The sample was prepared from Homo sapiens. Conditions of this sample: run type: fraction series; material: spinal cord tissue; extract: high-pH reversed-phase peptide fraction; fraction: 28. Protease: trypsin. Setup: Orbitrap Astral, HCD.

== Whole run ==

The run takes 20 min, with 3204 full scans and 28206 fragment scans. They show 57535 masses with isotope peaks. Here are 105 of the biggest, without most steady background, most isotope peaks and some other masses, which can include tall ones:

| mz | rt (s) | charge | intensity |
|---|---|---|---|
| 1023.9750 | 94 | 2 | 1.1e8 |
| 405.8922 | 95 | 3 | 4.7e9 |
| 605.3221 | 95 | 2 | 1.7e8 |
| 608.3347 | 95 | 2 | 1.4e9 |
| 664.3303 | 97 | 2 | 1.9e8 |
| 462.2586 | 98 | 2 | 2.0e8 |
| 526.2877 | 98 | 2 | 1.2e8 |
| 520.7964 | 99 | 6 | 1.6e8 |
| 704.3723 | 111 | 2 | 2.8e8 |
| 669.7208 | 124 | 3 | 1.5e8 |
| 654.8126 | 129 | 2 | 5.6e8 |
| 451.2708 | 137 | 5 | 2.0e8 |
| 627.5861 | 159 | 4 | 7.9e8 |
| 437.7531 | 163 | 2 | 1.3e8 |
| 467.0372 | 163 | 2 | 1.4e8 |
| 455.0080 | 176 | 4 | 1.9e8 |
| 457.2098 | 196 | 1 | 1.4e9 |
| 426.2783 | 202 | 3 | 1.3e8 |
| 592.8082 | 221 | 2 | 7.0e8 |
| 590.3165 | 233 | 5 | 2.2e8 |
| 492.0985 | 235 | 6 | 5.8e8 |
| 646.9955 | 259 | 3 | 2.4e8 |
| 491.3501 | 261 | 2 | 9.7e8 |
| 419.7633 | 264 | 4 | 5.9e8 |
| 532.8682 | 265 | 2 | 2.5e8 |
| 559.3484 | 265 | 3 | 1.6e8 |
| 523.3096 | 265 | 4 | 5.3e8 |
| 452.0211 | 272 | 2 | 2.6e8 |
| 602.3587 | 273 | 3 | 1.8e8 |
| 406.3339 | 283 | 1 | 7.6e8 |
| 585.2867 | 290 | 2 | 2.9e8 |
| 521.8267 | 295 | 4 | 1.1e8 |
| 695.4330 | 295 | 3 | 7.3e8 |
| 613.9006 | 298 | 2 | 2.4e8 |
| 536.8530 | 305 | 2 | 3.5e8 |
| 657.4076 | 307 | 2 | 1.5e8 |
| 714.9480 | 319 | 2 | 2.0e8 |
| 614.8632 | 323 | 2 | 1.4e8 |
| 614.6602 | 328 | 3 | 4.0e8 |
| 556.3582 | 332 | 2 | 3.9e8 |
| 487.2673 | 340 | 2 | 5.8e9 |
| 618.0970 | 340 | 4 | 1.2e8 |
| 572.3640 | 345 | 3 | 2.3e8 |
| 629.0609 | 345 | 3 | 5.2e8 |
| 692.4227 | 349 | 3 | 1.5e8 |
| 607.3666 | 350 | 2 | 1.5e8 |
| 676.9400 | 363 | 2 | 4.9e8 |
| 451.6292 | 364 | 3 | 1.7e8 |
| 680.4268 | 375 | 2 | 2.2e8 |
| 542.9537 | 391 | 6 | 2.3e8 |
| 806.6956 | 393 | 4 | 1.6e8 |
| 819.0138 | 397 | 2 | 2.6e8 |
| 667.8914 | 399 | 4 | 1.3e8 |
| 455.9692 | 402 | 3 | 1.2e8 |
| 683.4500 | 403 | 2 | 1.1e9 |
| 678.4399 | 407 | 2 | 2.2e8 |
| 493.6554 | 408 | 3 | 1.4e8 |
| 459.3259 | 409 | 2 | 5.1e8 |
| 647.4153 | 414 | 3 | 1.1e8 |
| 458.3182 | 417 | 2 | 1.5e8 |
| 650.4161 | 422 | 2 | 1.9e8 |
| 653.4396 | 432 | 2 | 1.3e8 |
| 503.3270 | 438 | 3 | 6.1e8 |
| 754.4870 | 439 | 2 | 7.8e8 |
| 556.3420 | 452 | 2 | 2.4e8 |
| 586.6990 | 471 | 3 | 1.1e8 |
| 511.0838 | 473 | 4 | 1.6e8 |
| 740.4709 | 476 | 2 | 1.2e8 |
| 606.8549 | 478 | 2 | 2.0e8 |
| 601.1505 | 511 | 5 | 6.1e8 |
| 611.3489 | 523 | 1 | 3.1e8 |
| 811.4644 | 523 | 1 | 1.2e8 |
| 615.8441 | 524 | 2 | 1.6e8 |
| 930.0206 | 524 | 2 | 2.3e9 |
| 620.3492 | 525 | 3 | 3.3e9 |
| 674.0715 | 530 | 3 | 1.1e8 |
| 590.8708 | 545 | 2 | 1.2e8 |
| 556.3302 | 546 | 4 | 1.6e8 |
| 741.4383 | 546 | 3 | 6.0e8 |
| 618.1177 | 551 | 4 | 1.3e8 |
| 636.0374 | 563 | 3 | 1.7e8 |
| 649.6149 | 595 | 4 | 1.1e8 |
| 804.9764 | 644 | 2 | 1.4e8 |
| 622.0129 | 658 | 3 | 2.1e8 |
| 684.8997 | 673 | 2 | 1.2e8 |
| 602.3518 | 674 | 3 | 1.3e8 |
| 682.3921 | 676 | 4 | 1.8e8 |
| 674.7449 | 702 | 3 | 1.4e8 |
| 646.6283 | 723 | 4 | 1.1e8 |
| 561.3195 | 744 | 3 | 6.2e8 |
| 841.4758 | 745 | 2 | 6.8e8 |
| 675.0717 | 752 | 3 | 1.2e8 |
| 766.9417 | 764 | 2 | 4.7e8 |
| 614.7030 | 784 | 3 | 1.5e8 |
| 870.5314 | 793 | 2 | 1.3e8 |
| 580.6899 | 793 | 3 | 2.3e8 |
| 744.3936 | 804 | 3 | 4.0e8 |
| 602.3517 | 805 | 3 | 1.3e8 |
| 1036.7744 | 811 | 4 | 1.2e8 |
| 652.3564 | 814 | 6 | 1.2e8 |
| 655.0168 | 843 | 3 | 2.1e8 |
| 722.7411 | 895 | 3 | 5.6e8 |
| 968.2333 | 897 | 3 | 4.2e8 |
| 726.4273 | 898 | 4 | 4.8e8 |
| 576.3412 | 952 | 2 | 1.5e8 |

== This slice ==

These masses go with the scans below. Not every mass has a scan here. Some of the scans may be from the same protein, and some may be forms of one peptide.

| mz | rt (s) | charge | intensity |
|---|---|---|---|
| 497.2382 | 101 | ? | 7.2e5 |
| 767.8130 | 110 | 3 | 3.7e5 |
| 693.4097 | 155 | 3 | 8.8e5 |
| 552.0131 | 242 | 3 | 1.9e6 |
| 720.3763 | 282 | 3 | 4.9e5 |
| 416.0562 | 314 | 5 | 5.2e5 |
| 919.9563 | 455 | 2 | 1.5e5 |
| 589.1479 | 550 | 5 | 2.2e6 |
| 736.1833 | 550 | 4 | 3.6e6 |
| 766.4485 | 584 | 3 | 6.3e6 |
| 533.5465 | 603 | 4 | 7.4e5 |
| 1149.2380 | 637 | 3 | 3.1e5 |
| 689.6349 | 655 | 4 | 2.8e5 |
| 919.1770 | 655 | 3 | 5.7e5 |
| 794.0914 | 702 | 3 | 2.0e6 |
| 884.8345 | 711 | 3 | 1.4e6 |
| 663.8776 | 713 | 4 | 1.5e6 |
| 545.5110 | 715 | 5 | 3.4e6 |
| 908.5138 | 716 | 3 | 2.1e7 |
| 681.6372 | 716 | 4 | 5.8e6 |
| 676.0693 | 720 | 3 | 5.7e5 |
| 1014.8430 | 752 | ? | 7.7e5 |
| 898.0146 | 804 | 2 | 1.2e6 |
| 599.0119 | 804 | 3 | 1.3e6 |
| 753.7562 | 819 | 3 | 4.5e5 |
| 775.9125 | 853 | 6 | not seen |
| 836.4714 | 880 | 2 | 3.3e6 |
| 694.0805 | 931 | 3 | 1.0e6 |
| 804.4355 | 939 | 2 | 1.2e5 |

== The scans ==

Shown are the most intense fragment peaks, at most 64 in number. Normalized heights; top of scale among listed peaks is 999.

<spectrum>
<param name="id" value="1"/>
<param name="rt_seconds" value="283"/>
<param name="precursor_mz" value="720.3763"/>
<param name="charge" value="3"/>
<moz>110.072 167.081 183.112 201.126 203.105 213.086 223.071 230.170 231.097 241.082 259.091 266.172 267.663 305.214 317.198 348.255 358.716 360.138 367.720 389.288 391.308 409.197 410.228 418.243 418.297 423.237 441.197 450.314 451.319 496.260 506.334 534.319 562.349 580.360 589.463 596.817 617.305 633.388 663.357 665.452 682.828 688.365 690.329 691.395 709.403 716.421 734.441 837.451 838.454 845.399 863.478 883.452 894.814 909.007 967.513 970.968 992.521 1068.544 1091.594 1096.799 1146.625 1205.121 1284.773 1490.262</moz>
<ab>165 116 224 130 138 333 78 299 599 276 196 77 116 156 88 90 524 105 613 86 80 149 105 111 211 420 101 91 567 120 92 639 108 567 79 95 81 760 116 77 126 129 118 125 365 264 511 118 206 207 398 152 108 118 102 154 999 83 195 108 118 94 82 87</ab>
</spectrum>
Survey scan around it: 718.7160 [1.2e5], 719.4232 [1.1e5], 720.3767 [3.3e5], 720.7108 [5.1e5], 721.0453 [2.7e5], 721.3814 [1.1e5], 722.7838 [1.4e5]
Peak identities: 451.319 = y1+ +K[TMTpro], 580.360 = y2+ +E, 709.403 = y3+ +E, 838.454 = y4+ +E, 1068.544 = y6+ +TE, 534.319 = b2+ +[TMTpro]-TQ, 633.388 = b3+ +V, 734.441 = b4+ +T, 863.478 = b5+ +E, 992.521 = b6+ +E, 1091.594 = b7+ +V, 562.349 = y2-H2O+, 691.395 = y3-H2O+, 716.421 = b4-H2O+, 213.086 = internal-TE-H2O, 231.097 = internal-TE, 241.082 = internal-EE-H2O, 259.091 = internal-EE, 360.138 = internal-TEE, 305.214 = cleaved tag
Peptide candidates:
- [TMTpro]-TQVTEEVTEEEEK[TMTpro]	0.99

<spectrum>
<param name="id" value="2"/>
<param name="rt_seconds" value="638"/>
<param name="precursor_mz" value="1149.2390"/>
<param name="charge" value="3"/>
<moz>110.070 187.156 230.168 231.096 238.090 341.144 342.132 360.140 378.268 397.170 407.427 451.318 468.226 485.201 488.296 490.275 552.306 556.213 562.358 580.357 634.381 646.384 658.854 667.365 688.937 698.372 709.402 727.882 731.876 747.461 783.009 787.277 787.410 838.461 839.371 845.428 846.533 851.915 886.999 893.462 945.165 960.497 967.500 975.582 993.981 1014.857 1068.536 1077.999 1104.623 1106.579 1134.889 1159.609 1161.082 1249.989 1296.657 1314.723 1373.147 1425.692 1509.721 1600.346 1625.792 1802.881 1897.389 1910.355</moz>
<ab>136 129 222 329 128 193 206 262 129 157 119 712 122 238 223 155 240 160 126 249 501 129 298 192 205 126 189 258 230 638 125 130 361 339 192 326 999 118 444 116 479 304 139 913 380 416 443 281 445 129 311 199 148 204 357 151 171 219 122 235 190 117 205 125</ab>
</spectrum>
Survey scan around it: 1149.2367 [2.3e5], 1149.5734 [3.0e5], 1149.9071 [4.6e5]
Against scan 1, this peptide measures about 1286.59 Da heavier. Recurring here: that scan's y1+, y2+, y3+, y4+ and y6+.
Peak identities: 451.318 = y1+ +K[TMTpro], 580.357 = y2+ +E, 709.402 = y3+ +E, 838.461 = y4+ +E, 967.500 = y5+ +E, 1068.536 = y6+ +T, 1296.657 = y8+ +EV, 1425.692 = y9+ +E, 1625.792 = y11+ +VT, 634.381 = b3+ +[TMTpro]-ETV, 747.461 = b4+ +I, 846.533 = b5+ +V, 975.582 = b6+ +E, 1104.623 = b7+ +E, 562.358 = y2-H2O+, 1509.721 = y10-NH3+, 1802.881 = b13-H2O+, 342.132 = internal-TEE-H2O, 360.140 = internal-TEE
Peptide candidates:
- [TMTpro]-ETVIVEEQTEETQVTEEVTEEEEK[TMTpro]	0.99

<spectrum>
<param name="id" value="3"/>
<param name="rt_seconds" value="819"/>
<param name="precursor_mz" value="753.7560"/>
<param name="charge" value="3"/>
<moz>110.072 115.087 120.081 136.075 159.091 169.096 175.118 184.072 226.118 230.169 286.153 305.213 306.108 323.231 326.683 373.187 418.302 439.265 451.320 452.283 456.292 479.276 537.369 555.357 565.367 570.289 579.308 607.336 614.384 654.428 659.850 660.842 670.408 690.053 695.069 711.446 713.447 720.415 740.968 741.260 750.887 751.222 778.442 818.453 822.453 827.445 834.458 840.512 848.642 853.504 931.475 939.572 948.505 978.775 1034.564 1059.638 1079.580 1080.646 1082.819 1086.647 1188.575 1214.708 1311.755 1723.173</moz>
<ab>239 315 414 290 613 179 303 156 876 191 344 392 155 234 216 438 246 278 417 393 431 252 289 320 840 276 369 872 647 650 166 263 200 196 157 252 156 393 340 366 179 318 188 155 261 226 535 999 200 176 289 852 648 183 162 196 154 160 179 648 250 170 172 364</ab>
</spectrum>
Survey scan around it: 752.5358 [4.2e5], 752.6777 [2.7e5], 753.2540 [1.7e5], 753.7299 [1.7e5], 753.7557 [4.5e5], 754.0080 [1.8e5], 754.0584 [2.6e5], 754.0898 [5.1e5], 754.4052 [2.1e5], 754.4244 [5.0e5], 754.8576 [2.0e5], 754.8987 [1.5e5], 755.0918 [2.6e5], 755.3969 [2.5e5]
Peak identities: 175.118 = y1+ +R, 456.292 = y4+ +PAL, 555.357 = y5+ +V, 654.428 = y6+ +V, 840.512 = y7+ +W, 939.572 = y8+ +V, 1086.647 = y9+ +F, 1214.708 = y10+ +Q, 1311.755 = y11+ +P, 479.276 = b2+ +[TMTpro]-SS, 607.336 = b3+ +Q, 720.415 = b4+ +L, 834.458 = b5+ +N, 948.505 = b6+ +N, 439.265 = y4-NH3+, 818.453 = y14-NH3++, 931.475 = b6-NH3+, 169.096 = internal-PA, 226.118 = internal-PQ, 286.153 = internal-VW, 373.187 = internal-PQF, 120.081 = imm(F), 159.091 = imm(W), 305.213 = cleaved tag
Peptide candidates:
- [TMTpro]-SSQLNNPQFVWVVPALR	0.99

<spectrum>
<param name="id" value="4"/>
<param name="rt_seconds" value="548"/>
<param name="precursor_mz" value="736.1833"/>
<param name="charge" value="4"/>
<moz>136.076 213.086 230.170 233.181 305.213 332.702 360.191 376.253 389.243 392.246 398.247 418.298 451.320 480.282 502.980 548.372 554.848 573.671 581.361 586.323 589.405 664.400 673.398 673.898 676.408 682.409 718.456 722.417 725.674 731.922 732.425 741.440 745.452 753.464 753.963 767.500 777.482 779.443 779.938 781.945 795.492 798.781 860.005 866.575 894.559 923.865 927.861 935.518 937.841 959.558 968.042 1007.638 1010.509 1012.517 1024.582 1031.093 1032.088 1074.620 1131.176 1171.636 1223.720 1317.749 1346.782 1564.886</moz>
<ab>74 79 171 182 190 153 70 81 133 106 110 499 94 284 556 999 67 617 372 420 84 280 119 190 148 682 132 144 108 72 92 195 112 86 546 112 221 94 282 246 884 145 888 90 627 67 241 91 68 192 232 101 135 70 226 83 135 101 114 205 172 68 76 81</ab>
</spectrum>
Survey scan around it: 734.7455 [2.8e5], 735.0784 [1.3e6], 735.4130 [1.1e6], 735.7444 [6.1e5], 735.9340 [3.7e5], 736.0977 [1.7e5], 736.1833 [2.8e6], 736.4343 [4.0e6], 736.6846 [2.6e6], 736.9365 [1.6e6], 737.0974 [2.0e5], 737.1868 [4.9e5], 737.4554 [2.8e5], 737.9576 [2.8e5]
Peak identities: 451.320 = y1+ +K[TMTpro], 548.372 = y2+ +P, 753.963 = y8++, 502.980 = y8+++, 860.005 = y10++ +PD, 573.671 = y10+++, 968.042 = y12++ +TD, 1024.582 = y13++ +L, 418.298 = b1+ +[TMTpro]-L, 581.361 = b2+ +Y, 682.409 = b3+ +T, 795.492 = b4+ +L, 894.559 = b5+ +V, 1007.638 = b6+ +L, 1223.720 = b8+ +TD, 798.781 = b16+++, 745.452 = y8-NH3++, 664.400 = b3-H2O+, 777.482 = b4-H2O+, 767.500 = a4+, 731.922 = precursor-NH3++++, 213.086 = internal-DP, 589.405 = internal-RK[TMTpro], 136.076 = imm(Y), 305.213 = cleaved tag
Peptide candidates:
- [TMTpro]-LYTLVLTDPDAPSRK[TMTpro]DPK[TMTpro]	0.99

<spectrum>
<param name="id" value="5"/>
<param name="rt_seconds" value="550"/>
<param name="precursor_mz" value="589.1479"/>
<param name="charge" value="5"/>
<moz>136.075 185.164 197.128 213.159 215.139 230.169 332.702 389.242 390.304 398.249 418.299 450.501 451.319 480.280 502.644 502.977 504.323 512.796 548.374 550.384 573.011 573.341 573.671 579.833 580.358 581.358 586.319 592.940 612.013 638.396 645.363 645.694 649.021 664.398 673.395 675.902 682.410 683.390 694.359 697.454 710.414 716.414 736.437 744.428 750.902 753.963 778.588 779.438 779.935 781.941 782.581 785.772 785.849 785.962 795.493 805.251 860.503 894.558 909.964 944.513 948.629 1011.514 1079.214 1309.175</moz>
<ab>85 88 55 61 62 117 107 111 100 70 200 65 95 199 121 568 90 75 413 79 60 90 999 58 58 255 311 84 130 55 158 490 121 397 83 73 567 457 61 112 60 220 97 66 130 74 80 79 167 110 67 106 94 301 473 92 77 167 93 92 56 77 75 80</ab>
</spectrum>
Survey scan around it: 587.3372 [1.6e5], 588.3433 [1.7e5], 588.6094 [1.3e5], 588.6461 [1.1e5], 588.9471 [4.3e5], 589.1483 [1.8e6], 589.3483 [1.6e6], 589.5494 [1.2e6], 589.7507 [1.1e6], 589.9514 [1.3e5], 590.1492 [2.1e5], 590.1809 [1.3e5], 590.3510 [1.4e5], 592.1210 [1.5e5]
Same neutral mass as scan 4, at another charge and at about the same time. Recurring here: that scan's b3+, b4+, b5+, y1+, y2+, y8++, y8+++ and y10+++.
Peak identities: 451.319 = y1+ +K[TMTpro], 548.374 = y2+ +P, 753.963 = y8++, 502.977 = y8+++, 573.671 = y10+++ +PD, 612.013 = y11+++ +D, 645.694 = y12+++ +T, 683.390 = y13+++ +L, 716.414 = y14+++ +V, 418.299 = b1+ +[TMTpro]-L, 581.358 = b2+ +Y, 682.410 = b3+ +T, 795.493 = b4+ +L, 894.558 = b5+ +V, 664.398 = b3-H2O+, 390.304 = a1+, 185.164 = internal-LV-CO, 197.128 = internal-TL-H2O, 213.159 = internal-LV, 215.139 = internal-TL, 136.075 = imm(Y)
Peptide candidates:
- [TMTpro]-LYTLVLTDPDAPSRK[TMTpro]DPK[TMTpro]	0.99

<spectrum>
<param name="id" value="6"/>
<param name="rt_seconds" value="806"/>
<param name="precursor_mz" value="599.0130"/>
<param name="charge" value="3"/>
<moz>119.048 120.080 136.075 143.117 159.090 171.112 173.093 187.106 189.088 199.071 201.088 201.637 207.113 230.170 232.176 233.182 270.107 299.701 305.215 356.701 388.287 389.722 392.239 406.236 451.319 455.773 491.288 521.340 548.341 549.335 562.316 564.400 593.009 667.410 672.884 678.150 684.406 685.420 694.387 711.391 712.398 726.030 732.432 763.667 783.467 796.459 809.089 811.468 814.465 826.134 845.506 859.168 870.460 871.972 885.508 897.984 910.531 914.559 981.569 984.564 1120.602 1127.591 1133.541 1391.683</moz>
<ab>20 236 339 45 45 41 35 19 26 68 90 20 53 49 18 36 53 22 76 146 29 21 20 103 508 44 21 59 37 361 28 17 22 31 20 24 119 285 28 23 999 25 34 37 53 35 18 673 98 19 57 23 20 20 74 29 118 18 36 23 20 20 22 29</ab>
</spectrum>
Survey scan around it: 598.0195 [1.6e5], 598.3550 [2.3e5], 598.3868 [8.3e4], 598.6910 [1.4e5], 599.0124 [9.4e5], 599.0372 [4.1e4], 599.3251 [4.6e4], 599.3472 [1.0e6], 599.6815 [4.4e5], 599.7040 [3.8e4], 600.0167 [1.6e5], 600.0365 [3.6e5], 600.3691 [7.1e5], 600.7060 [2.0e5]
Peak identities: 451.319 = y1+ +K[TMTpro], 299.701 = y2++ +F, 685.420 = y3+ +S, 814.465 = y4+ +E, 885.508 = y5+ +A, 984.564 = y6+ +V, 549.335 = b2+ +[TMTpro]-PF, 712.398 = b3+ +Y, 811.468 = b4+ +V, 910.531 = b5+ +V, 981.569 = b6+ +A, 667.410 = y3-H2O+, 796.459 = y4-H2O+, 694.387 = b3-H2O+, 521.340 = a2+, 684.406 = a3+, 783.467 = a4+, 593.009 = precursor-H2O+++, 143.117 = internal-VA-CO, 171.112 = internal-VA, 173.093 = internal-AE-CO, 201.088 = internal-AE, 120.080 = imm(F), 136.075 = imm(Y), 305.215 = cleaved tag
Peptide candidates:
- [TMTpro]-PFYVVAESFK[TMTpro]	0.99

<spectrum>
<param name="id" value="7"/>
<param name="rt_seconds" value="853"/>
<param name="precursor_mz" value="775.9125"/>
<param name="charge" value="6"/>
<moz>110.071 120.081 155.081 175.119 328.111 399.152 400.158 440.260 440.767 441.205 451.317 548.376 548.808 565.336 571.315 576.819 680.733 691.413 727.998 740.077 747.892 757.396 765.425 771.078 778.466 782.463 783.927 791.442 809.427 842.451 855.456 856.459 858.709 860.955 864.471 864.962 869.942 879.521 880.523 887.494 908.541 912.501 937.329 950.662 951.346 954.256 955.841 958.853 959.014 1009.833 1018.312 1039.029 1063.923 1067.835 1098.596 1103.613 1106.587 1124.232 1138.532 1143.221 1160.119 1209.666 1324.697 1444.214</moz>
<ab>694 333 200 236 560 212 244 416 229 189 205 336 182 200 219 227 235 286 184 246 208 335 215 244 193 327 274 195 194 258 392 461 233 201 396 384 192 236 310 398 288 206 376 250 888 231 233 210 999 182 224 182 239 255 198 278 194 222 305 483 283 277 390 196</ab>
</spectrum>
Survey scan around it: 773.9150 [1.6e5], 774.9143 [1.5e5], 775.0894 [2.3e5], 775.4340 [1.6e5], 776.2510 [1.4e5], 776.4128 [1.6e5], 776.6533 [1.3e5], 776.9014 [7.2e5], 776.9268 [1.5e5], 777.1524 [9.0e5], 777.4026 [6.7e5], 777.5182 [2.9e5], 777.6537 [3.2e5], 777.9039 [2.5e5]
Peak identities: 175.119 = y1+ +R, 782.463 = y6+, 879.521 = y7+ +P, 440.260 = y7++, 778.466 = y14++, 908.541 = y16++ +FL, 110.071 = imm(H), 120.081 = imm(F), 880.523 = y7+ M+1
Peptide candidates:
- [TMTpro]-AM[Oxidation]AVLTDHPYASLTLPDDAAADC[Carbamidomethyl]LFLRPGLPGVPPFLLHR selected as M+2	0.50
- something unlisted	0.50

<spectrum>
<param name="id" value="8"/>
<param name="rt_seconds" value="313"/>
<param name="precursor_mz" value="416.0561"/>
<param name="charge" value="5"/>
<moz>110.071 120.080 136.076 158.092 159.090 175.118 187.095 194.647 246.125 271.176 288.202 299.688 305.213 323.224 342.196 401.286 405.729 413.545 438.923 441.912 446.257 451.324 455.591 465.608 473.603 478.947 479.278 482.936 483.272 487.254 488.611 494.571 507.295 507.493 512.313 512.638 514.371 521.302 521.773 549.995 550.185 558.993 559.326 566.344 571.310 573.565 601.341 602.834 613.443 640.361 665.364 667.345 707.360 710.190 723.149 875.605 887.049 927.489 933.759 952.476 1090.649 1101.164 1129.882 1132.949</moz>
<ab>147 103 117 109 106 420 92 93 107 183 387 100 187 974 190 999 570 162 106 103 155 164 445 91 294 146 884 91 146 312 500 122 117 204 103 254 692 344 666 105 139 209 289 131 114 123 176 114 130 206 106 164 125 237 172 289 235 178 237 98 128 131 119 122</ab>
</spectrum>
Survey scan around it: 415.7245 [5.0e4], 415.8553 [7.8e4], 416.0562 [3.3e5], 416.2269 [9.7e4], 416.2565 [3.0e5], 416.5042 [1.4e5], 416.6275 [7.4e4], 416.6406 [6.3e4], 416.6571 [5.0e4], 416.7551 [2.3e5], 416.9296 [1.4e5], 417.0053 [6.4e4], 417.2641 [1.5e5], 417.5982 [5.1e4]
Peak identities: no assignments
Peptide candidates: no peptide assigned

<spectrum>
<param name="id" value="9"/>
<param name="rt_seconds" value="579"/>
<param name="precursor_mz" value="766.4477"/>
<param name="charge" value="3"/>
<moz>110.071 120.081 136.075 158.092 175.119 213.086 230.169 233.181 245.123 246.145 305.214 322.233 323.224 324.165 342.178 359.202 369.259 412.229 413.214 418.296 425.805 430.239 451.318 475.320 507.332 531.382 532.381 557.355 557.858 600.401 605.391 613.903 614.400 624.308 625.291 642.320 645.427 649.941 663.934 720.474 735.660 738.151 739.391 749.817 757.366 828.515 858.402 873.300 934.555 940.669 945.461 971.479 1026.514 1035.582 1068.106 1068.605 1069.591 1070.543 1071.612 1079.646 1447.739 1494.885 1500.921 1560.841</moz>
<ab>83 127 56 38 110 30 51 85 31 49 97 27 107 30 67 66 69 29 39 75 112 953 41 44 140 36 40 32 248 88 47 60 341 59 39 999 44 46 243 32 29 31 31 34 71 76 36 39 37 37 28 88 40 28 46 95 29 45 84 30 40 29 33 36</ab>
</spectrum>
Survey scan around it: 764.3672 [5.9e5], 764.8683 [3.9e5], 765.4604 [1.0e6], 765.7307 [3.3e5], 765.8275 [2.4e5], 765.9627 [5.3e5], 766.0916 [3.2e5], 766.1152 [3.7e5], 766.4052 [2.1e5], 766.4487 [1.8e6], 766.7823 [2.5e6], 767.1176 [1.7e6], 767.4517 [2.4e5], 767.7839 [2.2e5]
Peak identities: 175.119 = y1+ +R, 359.202 = y3+ +PS, 430.239 = y4+ +A, 642.320 = y6+ +PD, 858.402 = y8+ +TD, 971.479 = y9+ +L, 1070.543 = y10+ +V, 1447.739 = y13+ +YTL, 1560.841 = y14+ +L, 369.259 = b1++ +[TMTpro]-K[TMTpro], 425.805 = b2++ +L, 507.332 = b3++ +Y, 557.858 = b4++ +T, 614.400 = b5++ +L, 663.934 = b6++ +V, 720.474 = b7++ +L, 828.515 = b9++ +TD, 934.555 = b11++ +PD, 158.092 = y1-NH3+, 245.123 = y2-NH3+, 342.178 = y3-NH3+, 412.229 = y4-H2O+, 413.214 = y4-NH3+, 624.308 = y6-H2O+, 625.291 = y6-NH3+, 605.391 = b5-H2O++, 213.086 = internal-DP, 136.075 = imm(Y), 305.214 = cleaved tag
Peptide candidates:
- [TMTpro]-K[TMTpro]LYTLVLTDPDAPSR	0.99

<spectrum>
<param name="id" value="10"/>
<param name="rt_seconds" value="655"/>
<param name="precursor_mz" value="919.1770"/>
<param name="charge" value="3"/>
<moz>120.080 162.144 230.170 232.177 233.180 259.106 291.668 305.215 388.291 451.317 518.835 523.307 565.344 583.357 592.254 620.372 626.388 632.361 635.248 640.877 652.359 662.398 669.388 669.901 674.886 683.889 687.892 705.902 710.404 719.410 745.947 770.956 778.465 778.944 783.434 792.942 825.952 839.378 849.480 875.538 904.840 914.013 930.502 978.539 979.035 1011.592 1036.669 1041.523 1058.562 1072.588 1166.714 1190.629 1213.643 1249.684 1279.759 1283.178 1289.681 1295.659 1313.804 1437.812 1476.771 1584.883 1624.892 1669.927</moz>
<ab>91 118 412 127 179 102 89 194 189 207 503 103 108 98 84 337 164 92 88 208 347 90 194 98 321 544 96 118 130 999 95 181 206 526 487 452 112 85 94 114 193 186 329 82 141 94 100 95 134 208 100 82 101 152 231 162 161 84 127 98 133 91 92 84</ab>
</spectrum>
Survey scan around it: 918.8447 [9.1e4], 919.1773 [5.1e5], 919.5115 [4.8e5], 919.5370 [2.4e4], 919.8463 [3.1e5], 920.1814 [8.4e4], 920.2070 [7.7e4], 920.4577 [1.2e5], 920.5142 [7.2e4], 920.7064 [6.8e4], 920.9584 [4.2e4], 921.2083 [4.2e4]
Peak identities: 451.317 = y1+ +K[TMTpro], 669.388 = y2+ +W[Dioxidation], 783.434 = y3+ +N, 930.502 = y4+ +F, 1058.562 = y5+ +Q, 1476.771 = y9+, 1190.629 = y14++, 1036.669 = b4+, 518.835 = b4++, 583.357 = b5++ +E, 1279.759 = b6+ +N, 683.889 = b7++ +S, 1437.812 = b8+ +A, 719.410 = b8++, 1584.883 = b9+ +F, 792.942 = b9++, 849.480 = b10++ +L, 652.359 = y2-NH3+, 1041.523 = y5-NH3+, 674.886 = b7-H2O++, 710.404 = b8-H2O++, 978.539 = b12-NH3++, 120.080 = imm(F), 305.215 = cleaved tag, 979.035 = b12-NH3++ M+1
Peptide candidates:
- [TMTpro]-AK[TMTpro]LDENSAFLQFNW[Dioxidation]K[TMTpro]	0.90

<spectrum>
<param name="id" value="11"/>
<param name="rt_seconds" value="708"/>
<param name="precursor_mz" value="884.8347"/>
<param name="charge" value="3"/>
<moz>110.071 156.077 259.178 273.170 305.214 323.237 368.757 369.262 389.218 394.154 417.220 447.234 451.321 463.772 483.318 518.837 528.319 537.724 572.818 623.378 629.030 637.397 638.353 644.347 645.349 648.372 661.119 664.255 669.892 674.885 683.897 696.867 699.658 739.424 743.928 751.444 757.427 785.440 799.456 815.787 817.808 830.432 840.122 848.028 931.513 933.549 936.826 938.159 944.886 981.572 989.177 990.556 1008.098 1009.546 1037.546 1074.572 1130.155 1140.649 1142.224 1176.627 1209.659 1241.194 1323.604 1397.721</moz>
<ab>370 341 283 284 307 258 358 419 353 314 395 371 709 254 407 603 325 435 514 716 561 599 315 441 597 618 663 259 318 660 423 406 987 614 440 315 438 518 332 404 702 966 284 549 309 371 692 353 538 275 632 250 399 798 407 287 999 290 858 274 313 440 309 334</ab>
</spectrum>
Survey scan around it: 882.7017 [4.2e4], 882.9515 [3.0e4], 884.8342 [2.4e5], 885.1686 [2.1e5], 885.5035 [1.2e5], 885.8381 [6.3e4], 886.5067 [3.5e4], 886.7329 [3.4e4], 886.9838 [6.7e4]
Peak identities: 451.321 = y1+ +K[TMTpro], 637.397 = y2+ +W, 751.444 = y3+ +N, 369.262 = b1++ +[TMTpro]-K[TMTpro], 483.318 = b3++ +LD, 648.372 = b6++ +ENS, 683.897 = b7++ +A, 757.427 = b8++ +F, 1009.546 = y5-NH3+, 674.885 = b7-H2O++, 305.214 = cleaved tag
Peptide candidates:
- [TMTpro]-K[TMTpro]LDENSAFLQFNWK[TMTpro]	0.99

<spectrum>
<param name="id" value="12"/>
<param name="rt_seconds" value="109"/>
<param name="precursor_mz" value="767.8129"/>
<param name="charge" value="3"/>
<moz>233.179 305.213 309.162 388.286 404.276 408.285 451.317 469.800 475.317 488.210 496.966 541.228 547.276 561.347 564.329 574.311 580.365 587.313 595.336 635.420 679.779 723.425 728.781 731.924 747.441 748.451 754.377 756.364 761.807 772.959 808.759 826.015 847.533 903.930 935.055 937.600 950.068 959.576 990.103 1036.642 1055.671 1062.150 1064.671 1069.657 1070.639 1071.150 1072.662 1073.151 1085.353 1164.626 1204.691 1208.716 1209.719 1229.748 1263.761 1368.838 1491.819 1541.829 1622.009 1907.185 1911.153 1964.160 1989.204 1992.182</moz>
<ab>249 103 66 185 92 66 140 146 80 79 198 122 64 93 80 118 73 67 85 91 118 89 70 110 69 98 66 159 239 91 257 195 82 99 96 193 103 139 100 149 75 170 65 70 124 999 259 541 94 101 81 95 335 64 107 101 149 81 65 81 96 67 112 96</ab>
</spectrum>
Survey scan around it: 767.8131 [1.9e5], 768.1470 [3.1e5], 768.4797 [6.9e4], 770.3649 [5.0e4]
Peak identities: 451.317 = y1+ +K[TMTpro], 580.365 = y2+ +E, 748.451 = y4+ +PA, 747.441 = y8++, 937.600 = b3+ +[TMTpro]-AK[TMTpro]E, 561.347 = b5++ +PS, 826.015 = b7++ +K[TMTpro]P, 761.807 = precursor-H2O+++, 305.213 = cleaved tag
Peptide candidates:
- [TMTpro]-AK[TMTpro]EPSK[TMTpro]PAEK[TMTpro]	0.90

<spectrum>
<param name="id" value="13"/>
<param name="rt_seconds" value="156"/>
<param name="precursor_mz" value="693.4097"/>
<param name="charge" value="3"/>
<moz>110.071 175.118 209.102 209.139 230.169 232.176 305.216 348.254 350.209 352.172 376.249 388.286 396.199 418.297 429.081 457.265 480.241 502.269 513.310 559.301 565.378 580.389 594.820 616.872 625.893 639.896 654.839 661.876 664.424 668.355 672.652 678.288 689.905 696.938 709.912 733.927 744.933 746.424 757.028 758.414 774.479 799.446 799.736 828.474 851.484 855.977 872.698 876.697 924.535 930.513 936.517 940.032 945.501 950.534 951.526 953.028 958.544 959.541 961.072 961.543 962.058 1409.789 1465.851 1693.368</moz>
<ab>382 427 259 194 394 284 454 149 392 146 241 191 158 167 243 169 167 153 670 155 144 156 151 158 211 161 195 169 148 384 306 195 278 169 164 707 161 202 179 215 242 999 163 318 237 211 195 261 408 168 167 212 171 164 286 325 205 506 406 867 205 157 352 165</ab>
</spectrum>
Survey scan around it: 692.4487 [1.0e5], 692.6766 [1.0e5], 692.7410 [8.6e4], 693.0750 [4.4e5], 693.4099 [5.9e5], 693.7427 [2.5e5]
Peak identities: 175.118 = y1+ +R, 502.269 = y4+ +AQQ, 799.446 = y7+ +PTV, 689.905 = y9++ +FK[TMTpro], 1465.851 = y10+ +S, 851.484 = y12++ +HV, 376.249 = b1+ +[TMTpro]-A, 513.310 = b2+ +H, 350.209 = b4++ +VS, 639.896 = b6++ +FK[TMTpro], 828.474 = b5-H2O+, 348.254 = a1+, 110.071 = imm(H), 305.216 = cleaved tag
Peptide candidates:
- [TMTpro]-AHVSFK[TMTpro]PTVAQQR selected as M+1	0.99

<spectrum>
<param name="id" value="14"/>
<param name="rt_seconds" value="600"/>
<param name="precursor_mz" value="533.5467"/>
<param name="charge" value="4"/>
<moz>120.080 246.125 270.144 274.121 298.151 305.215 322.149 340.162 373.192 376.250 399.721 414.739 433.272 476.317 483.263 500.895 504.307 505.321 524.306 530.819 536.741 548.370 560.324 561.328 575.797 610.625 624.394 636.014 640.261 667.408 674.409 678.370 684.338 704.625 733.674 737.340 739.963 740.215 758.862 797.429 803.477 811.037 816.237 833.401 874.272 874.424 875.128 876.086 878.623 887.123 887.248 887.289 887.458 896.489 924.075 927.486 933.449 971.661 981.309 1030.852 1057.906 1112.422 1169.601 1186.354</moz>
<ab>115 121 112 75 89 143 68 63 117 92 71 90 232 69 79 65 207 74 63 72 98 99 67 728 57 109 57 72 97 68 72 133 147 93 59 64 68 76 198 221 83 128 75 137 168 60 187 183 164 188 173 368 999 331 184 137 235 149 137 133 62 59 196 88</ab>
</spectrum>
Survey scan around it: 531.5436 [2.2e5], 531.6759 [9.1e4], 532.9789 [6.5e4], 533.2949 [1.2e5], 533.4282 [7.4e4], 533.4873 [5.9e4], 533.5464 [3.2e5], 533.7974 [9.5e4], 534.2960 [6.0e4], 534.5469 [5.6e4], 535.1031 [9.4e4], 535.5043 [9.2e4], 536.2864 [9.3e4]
Peak identities: 340.162 = y3+ +PHS, 684.338 = y6+ +STR, 797.429 = y7+ +L, 896.489 = y8+ +V, 1169.601 = y10+ +C[Carbamidomethyl]L, 376.250 = b1+ +[TMTpro]-A, 433.272 = b2+ +G, 504.307 = b3+ +A, 561.328 = b4+ +G, 674.409 = b5+ +L, 322.149 = y3-H2O+, 476.317 = a3+, 305.215 = cleaved tag
Peptide candidates:
- [TMTpro]-AGAGLSSLC[Carbamidomethyl]LVLSTRPHS selected as M+1	0.99

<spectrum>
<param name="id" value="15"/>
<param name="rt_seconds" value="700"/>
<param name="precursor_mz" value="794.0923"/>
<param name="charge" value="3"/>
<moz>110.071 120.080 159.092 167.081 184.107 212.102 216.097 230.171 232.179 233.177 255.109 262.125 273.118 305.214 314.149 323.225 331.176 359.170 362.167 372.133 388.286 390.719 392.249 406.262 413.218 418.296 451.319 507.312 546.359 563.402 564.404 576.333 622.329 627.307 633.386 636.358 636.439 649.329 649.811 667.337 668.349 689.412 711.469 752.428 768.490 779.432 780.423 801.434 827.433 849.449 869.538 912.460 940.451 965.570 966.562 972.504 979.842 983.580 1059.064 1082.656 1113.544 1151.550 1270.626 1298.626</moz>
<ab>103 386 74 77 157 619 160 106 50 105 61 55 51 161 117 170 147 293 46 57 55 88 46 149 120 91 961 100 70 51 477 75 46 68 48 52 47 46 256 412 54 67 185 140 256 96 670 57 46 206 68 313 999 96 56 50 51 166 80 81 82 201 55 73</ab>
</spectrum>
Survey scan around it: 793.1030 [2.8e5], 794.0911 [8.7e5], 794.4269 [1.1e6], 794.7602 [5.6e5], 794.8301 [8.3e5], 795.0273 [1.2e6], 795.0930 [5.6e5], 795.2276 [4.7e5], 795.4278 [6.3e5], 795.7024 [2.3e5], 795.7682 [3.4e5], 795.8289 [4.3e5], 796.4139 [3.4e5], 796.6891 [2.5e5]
Peak identities: 451.319 = y1+ +K[TMTpro], 564.404 = y2+ +I, 711.469 = y3+ +F, 768.490 = y4+ +G, 869.538 = y5+ +T, 983.580 = y6+ +N, 1082.656 = y7+ +V, 406.262 = b1+ +[TMTpro]-T, 507.312 = b2+ +T, 667.337 = b3+ +C[Carbamidomethyl], 780.423 = b4+ +L, 940.451 = b5+ +C[Carbamidomethyl], 1151.550 = b7+ +PN, 1298.626 = b8+ +F, 965.570 = y6-H2O+, 966.562 = y6-NH3+, 649.329 = b3-H2O+, 752.428 = a4+, 912.460 = a5+, 1270.626 = a8+, 184.107 = internal-PN-CO, 212.102 = internal-PN, 216.097 = internal-NT, 255.109 = internal-NTG-H2O, 273.118 = internal-NTG, 359.170 = internal-PNF, 372.133 = internal-C[Carbamidomethyl]PN, 120.080 = imm(F), 305.214 = cleaved tag
Peptide candidates:
- [TMTpro]-TTC[Carbamidomethyl]LC[Carbamidomethyl]PNFVNTGFIK[TMTpro]	0.99

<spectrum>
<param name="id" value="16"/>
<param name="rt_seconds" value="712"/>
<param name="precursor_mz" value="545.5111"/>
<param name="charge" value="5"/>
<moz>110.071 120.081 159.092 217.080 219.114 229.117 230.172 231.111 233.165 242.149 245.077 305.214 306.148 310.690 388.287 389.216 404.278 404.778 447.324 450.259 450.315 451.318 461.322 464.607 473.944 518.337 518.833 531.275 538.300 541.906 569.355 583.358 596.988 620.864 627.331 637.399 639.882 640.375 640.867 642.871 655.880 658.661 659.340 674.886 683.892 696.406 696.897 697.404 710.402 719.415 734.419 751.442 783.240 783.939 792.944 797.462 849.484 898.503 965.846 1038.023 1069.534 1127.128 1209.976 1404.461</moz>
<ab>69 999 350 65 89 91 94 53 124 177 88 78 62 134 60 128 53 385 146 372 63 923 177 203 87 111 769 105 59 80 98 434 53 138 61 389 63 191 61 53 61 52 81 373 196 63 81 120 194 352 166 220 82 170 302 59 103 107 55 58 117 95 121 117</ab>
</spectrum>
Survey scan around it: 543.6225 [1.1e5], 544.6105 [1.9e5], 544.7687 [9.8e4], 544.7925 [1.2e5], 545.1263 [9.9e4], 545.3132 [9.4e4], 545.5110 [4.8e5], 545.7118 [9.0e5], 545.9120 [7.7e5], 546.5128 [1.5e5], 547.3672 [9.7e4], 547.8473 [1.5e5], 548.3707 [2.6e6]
Compared with scan 10, this peptide measures about 31.99 Da lighter. Shared peaks include that scan's b4++, b5++, b7++, b8++, b9++, b10++ and y1+. Shifted by that mass: scan 10's y2+ to 637.399, y3+ to 751.442, y4+ to 898.503.
Peak identities: 451.318 = y1+ +K[TMTpro], 637.399 = y2+ +W, 751.442 = y3+ +N, 898.503 = y4+ +F, 404.778 = b2++ +[TMTpro]-AK[TMTpro], 461.322 = b3++ +L, 518.833 = b4++ +D, 583.358 = b5++ +E, 640.375 = b6++ +N, 683.892 = b7++ +S, 719.415 = b8++ +A, 792.944 = b9++ +F, 849.484 = b10++ +L, 310.690 = y2-NH3++, 734.419 = y3-NH3+, 674.886 = b7-H2O++, 710.402 = b8-H2O++, 783.939 = b9-H2O++, 541.906 = precursor-H2O^5, 217.080 = internal-DE-CO, 219.114 = internal-AF, 229.117 = internal-LD, 242.149 = internal-LQ, 245.077 = internal-DE, 389.216 = internal-FLQ, 120.081 = imm(F), 159.092 = imm(W), 305.214 = cleaved tag
Peptide candidates:
- [TMTpro]-AK[TMTpro]LDENSAFLQFNWK[TMTpro]	0.99

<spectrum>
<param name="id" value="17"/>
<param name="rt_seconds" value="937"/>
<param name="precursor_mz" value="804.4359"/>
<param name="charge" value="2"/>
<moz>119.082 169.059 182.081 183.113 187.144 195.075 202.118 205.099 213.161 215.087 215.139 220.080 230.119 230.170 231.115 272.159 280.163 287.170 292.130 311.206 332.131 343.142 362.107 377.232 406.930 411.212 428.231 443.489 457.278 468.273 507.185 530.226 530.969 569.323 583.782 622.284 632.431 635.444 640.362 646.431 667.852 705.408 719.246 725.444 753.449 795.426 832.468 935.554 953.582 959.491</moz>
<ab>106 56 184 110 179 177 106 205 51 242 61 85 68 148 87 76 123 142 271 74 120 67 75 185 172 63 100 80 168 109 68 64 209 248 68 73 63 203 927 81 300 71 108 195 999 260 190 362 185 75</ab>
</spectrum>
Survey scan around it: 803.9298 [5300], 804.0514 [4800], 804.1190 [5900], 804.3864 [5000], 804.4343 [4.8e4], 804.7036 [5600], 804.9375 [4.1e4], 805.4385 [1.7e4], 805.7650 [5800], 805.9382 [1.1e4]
Peak identities: 182.081 = y1+ +Y, 468.273 = b1+ +[TMTpro]-Y, 569.323 = b2+ +T, 640.362 = b3+ +A, 753.449 = b4+ +L, 292.130 = y2-H2O+, 935.554 = b6-H2O+, 795.426 = precursor-H2O++
Peptide candidates:
- [TMTpro]-YTALVTLMTQY	0.98

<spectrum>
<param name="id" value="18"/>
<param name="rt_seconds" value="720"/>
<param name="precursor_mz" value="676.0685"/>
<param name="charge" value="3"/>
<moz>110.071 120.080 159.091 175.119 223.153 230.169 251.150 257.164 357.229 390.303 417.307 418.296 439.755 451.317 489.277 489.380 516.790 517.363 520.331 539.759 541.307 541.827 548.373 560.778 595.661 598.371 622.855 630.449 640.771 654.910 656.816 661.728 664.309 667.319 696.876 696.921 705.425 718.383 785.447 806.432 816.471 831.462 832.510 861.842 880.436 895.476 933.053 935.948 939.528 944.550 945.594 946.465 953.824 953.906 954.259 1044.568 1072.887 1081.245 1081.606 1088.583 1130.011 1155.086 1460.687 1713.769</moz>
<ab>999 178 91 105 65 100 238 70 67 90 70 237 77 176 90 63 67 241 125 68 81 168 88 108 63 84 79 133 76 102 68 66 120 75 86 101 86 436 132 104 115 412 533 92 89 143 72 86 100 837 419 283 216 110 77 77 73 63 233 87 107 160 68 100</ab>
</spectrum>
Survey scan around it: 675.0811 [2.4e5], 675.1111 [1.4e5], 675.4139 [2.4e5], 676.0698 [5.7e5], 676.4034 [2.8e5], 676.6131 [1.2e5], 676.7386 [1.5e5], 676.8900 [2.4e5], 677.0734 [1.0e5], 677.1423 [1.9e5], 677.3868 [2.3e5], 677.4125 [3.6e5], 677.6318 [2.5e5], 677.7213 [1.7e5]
Peak identities: 175.119 = y1+ +R, 489.277 = y4+ +SQV, 718.383 = y6+ +TQ, 831.462 = y7+ +L, 944.550 = y8+ +L, 1081.606 = y9+ +H, 541.307 = y9++, 418.296 = b1+ +[TMTpro]-L, 517.363 = b2+ +V, 630.449 = b3+ +L, 832.510 = b5+ +SD, 945.594 = b6+ +L, 541.827 = b7++ +H, 598.371 = b8++ +L, 654.910 = b9++ +L, 705.425 = b10++ +T, 257.164 = y2-NH3+, 390.303 = a1+, 489.380 = a2+, 223.153 = internal-LH-CO, 251.150 = internal-LH, 110.071 = imm(H)
Peptide candidates:
- [TMTpro]-LVLSDLHLLTQSQVR	0.99

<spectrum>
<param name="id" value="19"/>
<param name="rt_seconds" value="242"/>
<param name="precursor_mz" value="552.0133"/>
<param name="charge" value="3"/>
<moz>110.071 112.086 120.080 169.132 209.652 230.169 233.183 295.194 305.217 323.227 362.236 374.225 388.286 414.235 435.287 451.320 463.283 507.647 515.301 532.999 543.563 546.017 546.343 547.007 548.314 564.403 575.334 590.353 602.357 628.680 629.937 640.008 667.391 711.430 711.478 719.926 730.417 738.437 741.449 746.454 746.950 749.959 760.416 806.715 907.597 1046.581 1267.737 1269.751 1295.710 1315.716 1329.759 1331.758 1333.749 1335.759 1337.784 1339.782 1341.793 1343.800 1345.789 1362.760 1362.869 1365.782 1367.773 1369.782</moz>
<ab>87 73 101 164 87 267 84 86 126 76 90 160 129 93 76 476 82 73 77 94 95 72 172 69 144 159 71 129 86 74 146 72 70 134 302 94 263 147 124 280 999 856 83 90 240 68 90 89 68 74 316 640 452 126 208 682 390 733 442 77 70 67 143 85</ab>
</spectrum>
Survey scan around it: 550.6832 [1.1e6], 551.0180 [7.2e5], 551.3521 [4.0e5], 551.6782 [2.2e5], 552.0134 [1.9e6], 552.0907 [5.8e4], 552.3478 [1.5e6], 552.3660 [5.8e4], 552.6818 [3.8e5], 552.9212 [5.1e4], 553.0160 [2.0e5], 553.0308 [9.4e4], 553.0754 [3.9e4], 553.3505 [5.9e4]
Peak identities: 451.320 = y1+ +K[TMTpro], 564.403 = y2+ +L, 711.478 = y3+ +F, 907.597 = y5+ +PV, 362.236 = b1+ +[TMTpro]-G, 463.283 = b2+ +T, 374.225 = b4++ +QR, 602.357 = b8++, 730.417 = b4-NH3+, 414.235 = b5-NH3++, 435.287 = a2+, 546.343 = precursor-NH3+++, 112.086 = imm(R-NH3), 120.080 = imm(F), 305.217 = cleaved tag
Peptide candidates:
- [TMTpro]-GTQRPVFLK[TMTpro]	0.99

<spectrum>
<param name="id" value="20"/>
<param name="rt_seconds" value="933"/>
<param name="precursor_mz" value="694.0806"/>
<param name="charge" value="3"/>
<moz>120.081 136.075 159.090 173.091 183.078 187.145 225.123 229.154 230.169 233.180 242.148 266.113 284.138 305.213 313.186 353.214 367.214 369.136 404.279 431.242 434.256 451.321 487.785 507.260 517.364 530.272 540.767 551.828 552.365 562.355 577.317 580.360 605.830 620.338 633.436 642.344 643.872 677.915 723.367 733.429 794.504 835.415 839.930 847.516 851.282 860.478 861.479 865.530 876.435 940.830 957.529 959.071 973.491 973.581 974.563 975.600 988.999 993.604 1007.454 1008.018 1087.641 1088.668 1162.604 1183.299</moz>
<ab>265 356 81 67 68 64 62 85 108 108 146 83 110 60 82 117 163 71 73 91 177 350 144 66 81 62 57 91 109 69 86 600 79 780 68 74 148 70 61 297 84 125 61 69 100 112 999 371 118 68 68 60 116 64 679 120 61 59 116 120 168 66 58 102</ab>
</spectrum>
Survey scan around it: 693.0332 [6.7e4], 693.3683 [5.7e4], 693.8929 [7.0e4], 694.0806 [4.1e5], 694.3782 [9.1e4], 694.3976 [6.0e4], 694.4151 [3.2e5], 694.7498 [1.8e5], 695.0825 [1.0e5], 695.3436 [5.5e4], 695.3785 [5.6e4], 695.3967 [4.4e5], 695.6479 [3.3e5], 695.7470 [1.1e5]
Peak identities: 451.321 = y1+ +K[TMTpro], 580.360 = y2+ +E, 794.504 = y4+ +TI, 865.530 = y5+ +A, 993.604 = y6+ +Q, 434.256 = b1+ +[TMTpro]-E, 620.338 = b2+ +W, 733.429 = b3+ +I, 861.479 = b4+ +Q, 974.563 = b5+ +I, 1087.641 = b6+ +I, 562.355 = y2-H2O+, 847.516 = y5-H2O+, 1088.668 = y7-H2O+, 957.529 = b5-NH3+, 173.091 = internal-AT, 242.148 = internal-IQ, 313.186 = internal-IQA, 159.090 = imm(W), 305.213 = cleaved tag
Peptide candidates:
- [TMTpro]-EWIQIIQATIEK[TMTpro]	0.99

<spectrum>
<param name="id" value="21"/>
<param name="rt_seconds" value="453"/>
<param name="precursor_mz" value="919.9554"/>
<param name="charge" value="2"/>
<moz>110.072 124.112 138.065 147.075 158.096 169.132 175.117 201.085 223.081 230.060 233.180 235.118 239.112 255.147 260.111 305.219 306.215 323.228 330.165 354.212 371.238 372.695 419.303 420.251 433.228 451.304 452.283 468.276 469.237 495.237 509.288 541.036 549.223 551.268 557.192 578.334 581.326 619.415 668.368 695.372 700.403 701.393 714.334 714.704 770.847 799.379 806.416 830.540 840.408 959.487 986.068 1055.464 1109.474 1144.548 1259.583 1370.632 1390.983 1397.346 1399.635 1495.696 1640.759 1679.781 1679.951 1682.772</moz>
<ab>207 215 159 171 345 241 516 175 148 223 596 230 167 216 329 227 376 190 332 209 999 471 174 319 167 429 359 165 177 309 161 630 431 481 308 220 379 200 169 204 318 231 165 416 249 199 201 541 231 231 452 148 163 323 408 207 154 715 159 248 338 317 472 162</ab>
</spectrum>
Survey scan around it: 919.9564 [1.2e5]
Peak identities: 175.117 = y1+ +R, 371.238 = y3+ +PV, 700.403 = y6+ +LTD, 1144.548 = y10+, 452.283 = b1+ +[TMTpro]-F, 581.326 = b2+ +E, 695.372 = b3+ +N, 354.212 = y3-NH3+, 469.237 = y4-NH3+, 1370.632 = y12-NH3+
Peptide candidates:
- [TMTpro]-FENAEEDLTDPVR	0.99

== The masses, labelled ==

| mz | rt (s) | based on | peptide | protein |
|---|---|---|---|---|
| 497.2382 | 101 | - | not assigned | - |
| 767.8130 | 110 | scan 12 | [TMTpro]-AK[TMTpro]EPSK[TMTpro]PAEK[TMTpro] | NEFH |
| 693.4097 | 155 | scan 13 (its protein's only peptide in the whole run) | [TMTpro]-AHVSFK[TMTpro]PTVAQQR selected as M+1 | ITIH2 (rests on one peptide) |
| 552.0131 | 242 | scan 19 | [TMTpro]-GTQRPVFLK[TMTpro] | IGF2R |
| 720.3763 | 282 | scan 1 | [TMTpro]-TQVTEEVTEEEEK[TMTpro] | NEFH |
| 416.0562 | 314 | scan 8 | not assigned | - |
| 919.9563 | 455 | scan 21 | [TMTpro]-FENAEEDLTDPVR | SPTAN1 |
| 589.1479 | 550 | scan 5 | [TMTpro]-LYTLVLTDPDAPSRK[TMTpro]DPK[TMTpro] | PEBP1 |
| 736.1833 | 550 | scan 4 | [TMTpro]-LYTLVLTDPDAPSRK[TMTpro]DPK[TMTpro] | PEBP1 |
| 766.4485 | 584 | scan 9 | [TMTpro]-K[TMTpro]LYTLVLTDPDAPSR | PEBP1 |
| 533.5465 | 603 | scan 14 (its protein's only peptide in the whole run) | [TMTpro]-AGAGLSSLC[Carbamidomethyl]LVLSTRPHS selected as M+1 | DDAH2 (rests on one peptide) |
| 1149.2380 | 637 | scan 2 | [TMTpro]-ETVIVEEQTEETQVTEEVTEEEEK[TMTpro] | NEFH |
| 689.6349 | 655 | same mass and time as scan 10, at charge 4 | [TMTpro]-AK[TMTpro]LDENSAFLQFNW[Dioxidation]K[TMTpro] | SPTAN1 |
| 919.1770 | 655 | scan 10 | [TMTpro]-AK[TMTpro]LDENSAFLQFNW[Dioxidation]K[TMTpro] | SPTAN1 |
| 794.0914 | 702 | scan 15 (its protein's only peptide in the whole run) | [TMTpro]-TTC[Carbamidomethyl]LC[Carbamidomethyl]PNFVNTGFIK[TMTpro] | HSD17B11 (rests on one peptide) |
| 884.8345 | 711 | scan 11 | [TMTpro]-K[TMTpro]LDENSAFLQFNWK[TMTpro] | SPTAN1 |
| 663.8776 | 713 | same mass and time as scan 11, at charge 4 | [TMTpro]-K[TMTpro]LDENSAFLQFNWK[TMTpro] | SPTAN1 |
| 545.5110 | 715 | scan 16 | [TMTpro]-AK[TMTpro]LDENSAFLQFNWK[TMTpro] | SPTAN1 |
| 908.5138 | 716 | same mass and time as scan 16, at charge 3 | [TMTpro]-AK[TMTpro]LDENSAFLQFNWK[TMTpro] | SPTAN1 |
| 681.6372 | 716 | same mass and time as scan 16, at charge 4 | [TMTpro]-AK[TMTpro]LDENSAFLQFNWK[TMTpro] | SPTAN1 |
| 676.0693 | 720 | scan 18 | [TMTpro]-LVLSDLHLLTQSQVR | L1CAM |
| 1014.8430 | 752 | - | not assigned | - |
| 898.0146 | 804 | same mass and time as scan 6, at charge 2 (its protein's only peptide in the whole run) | [TMTpro]-PFYVVAESFK[TMTpro] | EIF2B1 (rests on one peptide) |
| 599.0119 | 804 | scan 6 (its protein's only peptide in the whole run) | [TMTpro]-PFYVVAESFK[TMTpro] | EIF2B1 (rests on one peptide) |
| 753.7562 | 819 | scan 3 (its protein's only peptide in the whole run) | [TMTpro]-SSQLNNPQFVWVVPALR | USP24 (rests on one peptide) |
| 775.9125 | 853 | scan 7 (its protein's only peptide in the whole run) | [TMTpro]-AM[Oxidation]AVLTDHPYASLTLPDDAAADC[Carbamidomethyl]LFLRPGLPGVPPFLLHR selected as M+2 (only a guess) | DDAH2, if the peptide is right (rests on one peptide) |
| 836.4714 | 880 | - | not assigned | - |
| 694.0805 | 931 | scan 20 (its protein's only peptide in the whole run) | [TMTpro]-EWIQIIQATIEK[TMTpro] | FGD3 (rests on one peptide) |
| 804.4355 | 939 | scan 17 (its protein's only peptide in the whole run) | [TMTpro]-YTALVTLMTQY | DST (rests on one peptide) |

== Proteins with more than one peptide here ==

- Scans 1, 2 and 12: 3 peptides of Neurofilament heavy polypeptide (NEFH, P12036). These scans cover residues 453-476 and 938-947 of its 1020 residues.
- Scans 4, 5 and 9: 2 peptides of Phosphatidylethanolamine-binding protein 1 (PEBP1, P30086). These scans cover residues 62-80 of its 187 residues.
- Scans 10, 11, 16 and 21: 3 peptides of Spectrin alpha chain, non-erythrocytic 1 (SPTAN1, Q13813). These scans cover residues 1970-1984 and 2107-2119 of its 2472 residues.